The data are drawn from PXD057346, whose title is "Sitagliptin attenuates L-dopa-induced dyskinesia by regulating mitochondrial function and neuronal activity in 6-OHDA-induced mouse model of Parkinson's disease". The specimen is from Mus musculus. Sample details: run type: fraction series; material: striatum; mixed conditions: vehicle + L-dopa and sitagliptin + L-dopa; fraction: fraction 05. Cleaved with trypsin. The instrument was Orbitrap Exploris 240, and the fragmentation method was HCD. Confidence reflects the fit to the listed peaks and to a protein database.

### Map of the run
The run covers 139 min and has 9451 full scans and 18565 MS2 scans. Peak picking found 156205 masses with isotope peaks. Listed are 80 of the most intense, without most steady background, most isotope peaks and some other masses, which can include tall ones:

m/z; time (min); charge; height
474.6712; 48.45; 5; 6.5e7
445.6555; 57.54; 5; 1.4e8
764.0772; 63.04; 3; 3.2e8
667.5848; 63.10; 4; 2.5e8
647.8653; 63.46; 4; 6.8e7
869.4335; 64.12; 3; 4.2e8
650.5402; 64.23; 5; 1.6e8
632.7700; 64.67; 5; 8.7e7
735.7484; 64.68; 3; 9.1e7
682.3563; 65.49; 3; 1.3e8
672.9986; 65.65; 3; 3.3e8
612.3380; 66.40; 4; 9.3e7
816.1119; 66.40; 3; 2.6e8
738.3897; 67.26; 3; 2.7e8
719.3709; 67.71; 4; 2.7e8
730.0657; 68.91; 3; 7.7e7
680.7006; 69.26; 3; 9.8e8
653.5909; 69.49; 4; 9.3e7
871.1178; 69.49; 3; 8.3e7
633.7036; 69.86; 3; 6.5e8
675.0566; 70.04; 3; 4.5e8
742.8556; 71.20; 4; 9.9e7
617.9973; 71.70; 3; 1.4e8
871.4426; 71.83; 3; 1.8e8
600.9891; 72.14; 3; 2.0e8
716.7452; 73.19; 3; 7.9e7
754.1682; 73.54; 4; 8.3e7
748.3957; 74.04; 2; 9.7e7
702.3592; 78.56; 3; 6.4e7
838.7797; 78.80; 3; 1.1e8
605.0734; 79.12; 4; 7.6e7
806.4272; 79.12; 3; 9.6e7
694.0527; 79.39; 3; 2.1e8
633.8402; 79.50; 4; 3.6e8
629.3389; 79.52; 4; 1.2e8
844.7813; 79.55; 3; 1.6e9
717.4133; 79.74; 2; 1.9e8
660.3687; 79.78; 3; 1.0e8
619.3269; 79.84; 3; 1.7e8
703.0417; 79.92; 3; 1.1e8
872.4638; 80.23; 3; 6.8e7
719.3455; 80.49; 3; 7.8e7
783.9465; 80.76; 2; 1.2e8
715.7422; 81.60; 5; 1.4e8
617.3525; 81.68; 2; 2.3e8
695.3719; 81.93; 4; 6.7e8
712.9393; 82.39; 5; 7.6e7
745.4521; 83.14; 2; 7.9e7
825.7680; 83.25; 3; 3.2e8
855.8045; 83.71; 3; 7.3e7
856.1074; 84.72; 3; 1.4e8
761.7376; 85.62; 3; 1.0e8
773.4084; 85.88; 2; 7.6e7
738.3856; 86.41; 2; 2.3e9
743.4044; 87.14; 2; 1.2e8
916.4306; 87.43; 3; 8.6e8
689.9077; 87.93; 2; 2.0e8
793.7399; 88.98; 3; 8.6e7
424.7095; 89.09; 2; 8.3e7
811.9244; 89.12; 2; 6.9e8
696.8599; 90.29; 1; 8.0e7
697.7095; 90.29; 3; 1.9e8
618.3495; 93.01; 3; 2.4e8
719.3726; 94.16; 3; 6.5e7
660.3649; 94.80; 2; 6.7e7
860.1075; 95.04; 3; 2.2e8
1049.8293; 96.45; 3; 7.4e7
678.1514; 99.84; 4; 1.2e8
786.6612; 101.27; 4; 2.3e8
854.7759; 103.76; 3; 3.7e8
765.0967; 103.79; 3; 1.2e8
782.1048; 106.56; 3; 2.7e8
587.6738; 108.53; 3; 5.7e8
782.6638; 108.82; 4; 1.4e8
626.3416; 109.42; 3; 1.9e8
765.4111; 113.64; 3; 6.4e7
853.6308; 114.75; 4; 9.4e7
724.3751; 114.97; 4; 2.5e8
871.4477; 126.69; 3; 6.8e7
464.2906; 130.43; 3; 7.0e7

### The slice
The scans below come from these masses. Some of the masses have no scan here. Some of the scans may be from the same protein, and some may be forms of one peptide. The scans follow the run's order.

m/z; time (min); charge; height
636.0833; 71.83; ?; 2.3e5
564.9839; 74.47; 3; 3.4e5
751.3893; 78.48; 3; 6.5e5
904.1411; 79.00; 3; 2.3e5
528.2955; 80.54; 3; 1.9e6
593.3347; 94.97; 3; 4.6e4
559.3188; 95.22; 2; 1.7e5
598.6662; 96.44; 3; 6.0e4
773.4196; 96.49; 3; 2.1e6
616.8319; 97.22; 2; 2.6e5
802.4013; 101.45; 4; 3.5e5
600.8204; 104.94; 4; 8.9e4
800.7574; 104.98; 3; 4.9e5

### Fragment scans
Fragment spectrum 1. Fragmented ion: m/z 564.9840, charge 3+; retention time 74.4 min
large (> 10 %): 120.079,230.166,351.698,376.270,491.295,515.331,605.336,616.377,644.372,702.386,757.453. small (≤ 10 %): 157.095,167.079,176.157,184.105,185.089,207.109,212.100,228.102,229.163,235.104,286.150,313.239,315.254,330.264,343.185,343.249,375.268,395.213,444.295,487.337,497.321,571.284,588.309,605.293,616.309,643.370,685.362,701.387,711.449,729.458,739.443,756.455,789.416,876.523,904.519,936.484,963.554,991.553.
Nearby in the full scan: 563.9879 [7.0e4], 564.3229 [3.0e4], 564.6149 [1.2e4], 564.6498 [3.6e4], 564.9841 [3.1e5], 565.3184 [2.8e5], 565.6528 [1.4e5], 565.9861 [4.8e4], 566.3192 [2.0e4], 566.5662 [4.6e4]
Annotated peaks: F immonium at 120.079, int SP-CO at 157.095, int SP-H2O at 167.079, int PN-CO at 184.105, int SP at 185.089, int FS-CO at 207.109, int PN at 212.100, whole tag at 230.166, int FS at 235.104, a1 at 315.254, y4-NH3++ at 343.185, b1 at 343.249, y4++ at 351.698, y1 at 376.270, y5++ at 395.213, b2 at 444.295, a3 at 487.337, y2 at 491.295, b3-H2O at 497.321, b3 at 515.331, y3-NH3 at 588.309, y3 at 605.336, a4 at 616.377, b4 at 644.372, y4-NH3 at 685.362, y4 at 702.386, a5 at 729.458, b5-H2O at 739.443, b5 at 757.453, y5 at 789.416, a6 at 876.523, b6 at 904.519, y6 at 936.484, a7 at 963.554, b7 at 991.553
Peptide call: [TMT6plex]-ITAEIFSPNDK[TMT6plex] [99%]

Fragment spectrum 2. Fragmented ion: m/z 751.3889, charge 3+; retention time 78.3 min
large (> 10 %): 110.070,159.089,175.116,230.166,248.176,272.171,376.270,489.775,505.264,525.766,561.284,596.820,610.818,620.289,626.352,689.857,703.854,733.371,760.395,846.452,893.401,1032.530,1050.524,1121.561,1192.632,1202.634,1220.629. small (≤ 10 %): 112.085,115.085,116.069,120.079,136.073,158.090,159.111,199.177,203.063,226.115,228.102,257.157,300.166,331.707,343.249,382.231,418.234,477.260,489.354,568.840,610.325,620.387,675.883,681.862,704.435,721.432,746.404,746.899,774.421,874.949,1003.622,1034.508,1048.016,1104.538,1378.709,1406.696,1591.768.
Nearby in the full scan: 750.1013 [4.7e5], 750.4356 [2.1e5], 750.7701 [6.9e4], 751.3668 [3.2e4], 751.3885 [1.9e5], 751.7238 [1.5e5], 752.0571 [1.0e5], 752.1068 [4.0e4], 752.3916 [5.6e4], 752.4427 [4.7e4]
Annotated peaks: R-NH3 immonium at 112.085, Y immonium at 136.073, y1-NH3 at 158.090, W immonium at 159.089, y1 at 175.116, int SD at 203.063, whole tag at 230.166, y2-NH3 at 257.157, int WL-CO at 272.171, int WL at 300.166, b3++ at 331.707, b1 at 343.249, y4 at 418.234, y5 at 505.264, b7++ at 525.766, b8++ at 561.284, b9++ at 610.818, y6 at 620.289, b10++ at 703.854, y7 at 733.371, b11++ at 760.395, b4-NH3 at 774.421, y8 at 846.452, y9 at 1032.530, b7 at 1050.524, b8-NH3 at 1104.538, b8 at 1121.561, a9 at 1192.632, y11 at 1202.634, b9 at 1220.629, a10 at 1378.709, b10 at 1406.696
Peptide call: [TMT6plex]-LYREGSDAVWLLDSGSVR [99%]

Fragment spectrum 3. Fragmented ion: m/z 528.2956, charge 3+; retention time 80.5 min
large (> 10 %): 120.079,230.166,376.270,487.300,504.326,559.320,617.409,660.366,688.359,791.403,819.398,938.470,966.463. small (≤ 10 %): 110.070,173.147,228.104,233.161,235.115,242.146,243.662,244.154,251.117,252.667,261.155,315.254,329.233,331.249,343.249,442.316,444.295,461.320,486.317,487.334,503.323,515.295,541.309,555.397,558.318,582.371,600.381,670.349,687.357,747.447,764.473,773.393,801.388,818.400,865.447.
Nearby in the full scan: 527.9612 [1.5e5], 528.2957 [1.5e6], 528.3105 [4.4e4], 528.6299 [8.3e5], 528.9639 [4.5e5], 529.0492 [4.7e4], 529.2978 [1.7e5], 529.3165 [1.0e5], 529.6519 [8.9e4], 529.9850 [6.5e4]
Annotated peaks: F immonium at 120.079, whole tag at 230.166, int FL-CO at 233.161, int LQ at 242.146, y2-NH3++ at 244.154, y2++ at 252.667, int FL at 261.155, a1 at 315.254, b1 at 343.249, y1 at 376.270, b2 at 444.295, y2-H2O at 486.317, y2-NH3 at 487.300, y2 at 504.326, b3-H2O at 541.309, b3 at 559.320, y3-NH3 at 600.381, y3 at 617.409, a4 at 660.366, b4-H2O at 670.349, b4 at 688.359, y4-NH3 at 747.447, y4 at 764.473, a5 at 791.403, b5-H2O at 801.388, b5 at 819.398, a6 at 938.470, b6 at 966.463
Peptide call: [TMT6plex]-LTDEMFLQK[TMT6plex] [99%]

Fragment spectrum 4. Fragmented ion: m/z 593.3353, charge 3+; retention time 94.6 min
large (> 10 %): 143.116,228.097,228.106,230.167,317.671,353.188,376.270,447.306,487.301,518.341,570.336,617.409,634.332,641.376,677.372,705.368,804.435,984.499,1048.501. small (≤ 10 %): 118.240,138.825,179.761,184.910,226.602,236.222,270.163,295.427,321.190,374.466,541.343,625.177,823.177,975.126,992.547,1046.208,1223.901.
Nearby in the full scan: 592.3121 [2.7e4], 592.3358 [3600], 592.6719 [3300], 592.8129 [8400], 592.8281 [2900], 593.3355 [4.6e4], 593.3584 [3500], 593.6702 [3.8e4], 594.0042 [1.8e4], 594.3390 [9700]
Annotated peaks: whole tag at 230.167, y1 at 376.270, y2 at 447.306, b3 at 487.301, y3 at 518.341, b4-CH4SO at 570.336, y4 at 617.409, b4 at 634.332, b5-CH4SO at 641.376, a5 at 677.372, b5 at 705.368, b6 at 804.435, b8-CH4SO at 984.499, b8 at 1048.501
Peptide call: [TMT6plex]-SLGM[Oxidation]AVEDLVAAK[TMT6plex] [99%]

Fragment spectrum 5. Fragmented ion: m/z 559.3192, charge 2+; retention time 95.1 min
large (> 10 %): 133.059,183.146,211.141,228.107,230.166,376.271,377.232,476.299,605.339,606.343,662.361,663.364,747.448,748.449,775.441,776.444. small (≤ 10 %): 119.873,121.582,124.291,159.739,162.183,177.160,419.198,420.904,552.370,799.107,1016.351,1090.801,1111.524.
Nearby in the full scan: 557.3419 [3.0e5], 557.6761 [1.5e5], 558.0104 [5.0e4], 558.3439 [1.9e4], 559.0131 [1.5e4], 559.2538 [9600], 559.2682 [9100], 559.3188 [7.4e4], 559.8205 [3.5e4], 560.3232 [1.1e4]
Annotated peaks: y1 at 133.059, whole tag at 230.166, b1 at 377.232, b2 at 476.299, b3 at 605.339, b4 at 662.361, a5 at 747.448, b5 at 775.441
Peptide call: [TMT6plex]-FVEGLPIN [99%]

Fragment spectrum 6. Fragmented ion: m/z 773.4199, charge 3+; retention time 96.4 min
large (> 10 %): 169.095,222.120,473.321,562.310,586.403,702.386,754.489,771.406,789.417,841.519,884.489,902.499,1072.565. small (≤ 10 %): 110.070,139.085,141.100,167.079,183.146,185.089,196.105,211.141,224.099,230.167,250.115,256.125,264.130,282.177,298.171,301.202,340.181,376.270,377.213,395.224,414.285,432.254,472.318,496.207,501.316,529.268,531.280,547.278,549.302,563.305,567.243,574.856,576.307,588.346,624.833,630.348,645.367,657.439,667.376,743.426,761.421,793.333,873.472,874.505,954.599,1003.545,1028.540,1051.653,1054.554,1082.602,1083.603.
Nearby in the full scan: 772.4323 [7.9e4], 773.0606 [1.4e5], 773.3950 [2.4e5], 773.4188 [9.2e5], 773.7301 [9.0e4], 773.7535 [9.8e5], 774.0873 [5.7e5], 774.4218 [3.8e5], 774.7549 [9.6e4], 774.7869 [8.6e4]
Annotated peaks: nothing assigned
Peptide call: not identified

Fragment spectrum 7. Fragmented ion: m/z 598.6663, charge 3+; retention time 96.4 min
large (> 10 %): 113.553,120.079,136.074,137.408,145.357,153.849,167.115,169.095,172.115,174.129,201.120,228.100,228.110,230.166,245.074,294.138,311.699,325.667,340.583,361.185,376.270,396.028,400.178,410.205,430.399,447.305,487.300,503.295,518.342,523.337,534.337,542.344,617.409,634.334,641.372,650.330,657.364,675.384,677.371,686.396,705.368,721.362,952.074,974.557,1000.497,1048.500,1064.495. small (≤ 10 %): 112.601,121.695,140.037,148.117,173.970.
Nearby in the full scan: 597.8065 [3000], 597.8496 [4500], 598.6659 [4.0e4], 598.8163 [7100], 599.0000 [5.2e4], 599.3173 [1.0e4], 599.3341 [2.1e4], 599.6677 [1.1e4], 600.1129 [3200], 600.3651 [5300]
Relative to scan 4, this peptide measures about 15.99 Da heavier. Shared peaks include that scan's b3, y1, y2, y3 and y4. Moved by the same mass: that scan's b4 to 650.330, b5 to 721.362, b8 to 1064.495.
Annotated peaks: whole tag at 230.166, y1 at 376.270, y2 at 447.305, b3 at 487.300, y3 at 518.342, y4 at 617.409, b4 at 650.330, b5 at 721.362, y7 at 974.557, b8 at 1064.495
Peptide call: [TMT6plex]-SLGM[Dioxidation]AVEDLVAAK[TMT6plex] [90%]

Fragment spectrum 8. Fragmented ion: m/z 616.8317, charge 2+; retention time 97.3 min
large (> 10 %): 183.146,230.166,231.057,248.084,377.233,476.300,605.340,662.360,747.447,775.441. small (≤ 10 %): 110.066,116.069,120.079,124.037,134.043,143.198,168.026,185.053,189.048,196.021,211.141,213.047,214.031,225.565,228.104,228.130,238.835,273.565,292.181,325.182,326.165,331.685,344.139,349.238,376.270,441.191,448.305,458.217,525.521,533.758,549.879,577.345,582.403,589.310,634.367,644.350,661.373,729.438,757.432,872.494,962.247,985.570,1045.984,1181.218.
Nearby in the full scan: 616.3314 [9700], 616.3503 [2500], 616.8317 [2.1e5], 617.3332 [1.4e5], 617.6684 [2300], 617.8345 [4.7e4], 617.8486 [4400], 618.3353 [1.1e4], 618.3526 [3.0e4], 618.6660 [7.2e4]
Relative to scan 5, this peptide measures about 115.02 Da heavier. Recurring here: that scan's b1, b2, b3, b4 and b5. Shifted by that mass: that scan's y1 to 248.084 (y2 here).
Annotated peaks: F immonium at 120.079, y1 at 134.043, int LP-CO at 183.146, int LP at 211.141, int IN at 228.130, whole tag at 230.166, y2-NH3 at 231.057, y2 at 248.084, int PIN at 325.182, y3-NH3 at 344.139, a1 at 349.238, b1 at 377.233, y4-NH3 at 441.191, a2 at 448.305, y4 at 458.217, b2 at 476.300, a3 at 577.345, b3 at 605.340, a4 at 634.367, b4-H2O at 644.350, b4 at 662.360, a5 at 747.447, b5-H2O at 757.432, b5 at 775.441, b6 at 872.494, b7 at 985.570
Peptide call: [TMT6plex]-FVEGLPIND [99%]

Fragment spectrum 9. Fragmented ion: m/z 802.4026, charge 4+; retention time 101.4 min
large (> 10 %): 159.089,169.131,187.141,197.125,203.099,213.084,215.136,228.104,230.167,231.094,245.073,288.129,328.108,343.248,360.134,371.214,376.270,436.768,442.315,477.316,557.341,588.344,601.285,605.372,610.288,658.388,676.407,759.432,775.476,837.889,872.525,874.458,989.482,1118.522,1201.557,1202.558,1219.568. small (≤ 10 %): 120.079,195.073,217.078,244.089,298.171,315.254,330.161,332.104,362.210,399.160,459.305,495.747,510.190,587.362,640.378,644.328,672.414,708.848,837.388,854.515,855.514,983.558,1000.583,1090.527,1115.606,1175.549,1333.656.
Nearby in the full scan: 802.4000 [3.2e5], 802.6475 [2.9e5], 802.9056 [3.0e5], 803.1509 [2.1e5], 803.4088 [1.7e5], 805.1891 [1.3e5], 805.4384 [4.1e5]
Annotated peaks: W immonium at 159.089, int PV-CO at 169.131, int TL-CO at 187.141, int PV at 197.125, int TT at 203.099, int ET-H2O at 213.084, int TL at 215.136, int DT at 217.078, whole tag at 230.167, int ET at 231.094, int DQ at 244.089, int DE at 245.073, int WT at 288.129, a1 at 315.254, int TLD at 330.161, int TDD at 332.104, b1 at 343.248, int TEE at 360.134, y1 at 376.270, y6++ at 436.768, b2 at 442.315, y2-H2O at 459.305, y2 at 477.316, b3 at 557.341, y3-H2O at 587.362, y3-NH3 at 588.344, y3 at 605.372, b4-H2O at 640.378, b4 at 658.388, y4 at 676.407, b5 at 759.432, y5 at 775.476, y6-H2O at 854.515, y6-H2O isotope at 855.514, y6 at 872.525, b6 at 874.458, y7-NH3 at 983.558, b7 at 989.482, y7 at 1000.583, a8 at 1090.527, y8 at 1115.606, b8 at 1118.522, b9-H2O at 1201.557, b9-H2O isotope at 1202.558, b9 at 1219.568
Peptide call: [TMT6plex]-IVDTTDDETLTEEWTLDQPVAQTK[TMT6plex] [99%]

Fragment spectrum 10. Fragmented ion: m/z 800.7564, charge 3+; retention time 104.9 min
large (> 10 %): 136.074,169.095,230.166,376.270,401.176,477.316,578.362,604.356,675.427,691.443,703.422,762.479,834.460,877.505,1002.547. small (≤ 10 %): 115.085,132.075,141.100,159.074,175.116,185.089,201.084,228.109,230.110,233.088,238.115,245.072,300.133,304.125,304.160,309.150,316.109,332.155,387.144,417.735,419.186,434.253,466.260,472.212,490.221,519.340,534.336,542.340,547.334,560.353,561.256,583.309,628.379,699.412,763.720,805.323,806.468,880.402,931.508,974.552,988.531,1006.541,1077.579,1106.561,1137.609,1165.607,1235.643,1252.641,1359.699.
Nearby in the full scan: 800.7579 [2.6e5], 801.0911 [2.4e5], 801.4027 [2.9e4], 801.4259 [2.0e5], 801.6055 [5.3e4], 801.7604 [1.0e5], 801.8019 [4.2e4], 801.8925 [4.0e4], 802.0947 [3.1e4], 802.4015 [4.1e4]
Annotated peaks: Y immonium at 136.074, int PA-CO at 141.100, int SA at 159.074, int PA at 169.095, int AE at 201.084, int SAA at 230.110, whole tag at 230.166, int ED at 245.072, int MPA at 300.133, int AED at 316.109, int PAY at 332.155, y1 at 376.270, int AAED at 387.144, int PAYS at 419.186, b2 at 434.253, y2 at 477.316, int PAYSA at 490.221, a3 at 519.340, b3 at 547.334, y3-H2O at 560.353, int PAYSAA at 561.256, y3 at 578.362, b4 at 604.356, a5 at 675.427, y4 at 691.443, b5 at 703.422, y5 at 762.479, a6 at 806.468, b6 at 834.460, y6 at 877.505, b7 at 931.508, a8 at 974.552, y7-H2O at 988.531, b8 at 1002.547, y7 at 1006.541, y8 at 1077.579, a9 at 1137.609, b9 at 1165.607, y10 at 1235.643, b10 at 1252.641
Peptide call: [TMT6plex]-GFLGVMPAYSAAEDALTTK[TMT6plex] [99%]

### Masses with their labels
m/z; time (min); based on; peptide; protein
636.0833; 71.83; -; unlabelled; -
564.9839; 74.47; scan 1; [TMT6plex]-ITAEIFSPNDK[TMT6plex]; Osbpl9
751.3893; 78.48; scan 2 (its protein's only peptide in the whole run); [TMT6plex]-LYREGSDAVWLLDSGSVR; Qsox2 (rests on one peptide)
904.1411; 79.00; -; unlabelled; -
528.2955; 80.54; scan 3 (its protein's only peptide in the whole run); [TMT6plex]-LTDEMFLQK[TMT6plex]; Ppm1f (rests on one peptide)
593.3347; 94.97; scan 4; [TMT6plex]-SLGM[Oxidation]AVEDLVAAK[TMT6plex]; Crym
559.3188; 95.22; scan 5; [TMT6plex]-FVEGLPIN; Mdh1
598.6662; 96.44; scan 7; [TMT6plex]-SLGM[Dioxidation]AVEDLVAAK[TMT6plex]; Crym
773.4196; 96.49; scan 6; unlabelled; -
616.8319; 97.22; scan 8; [TMT6plex]-FVEGLPIND; Mdh1
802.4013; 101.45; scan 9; [TMT6plex]-IVDTTDDETLTEEWTLDQPVAQTK[TMT6plex]; Bltp1
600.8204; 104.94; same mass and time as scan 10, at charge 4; [TMT6plex]-GFLGVMPAYSAAEDALTTK[TMT6plex]; Crym
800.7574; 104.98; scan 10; [TMT6plex]-GFLGVMPAYSAAEDALTTK[TMT6plex]; Crym

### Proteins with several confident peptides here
- Scans 4, 7 and 10: 2 peptides of Ketimine reductase mu-crystallin (Crym, O54983). These scans cover residues 57-75 and 291-303 of its 313 residues.
- Scans 5 and 8: 2 peptides of Malate dehydrogenase, cytoplasmic (Mdh1, P14152). These scans cover residues 299-307 of its 334 residues.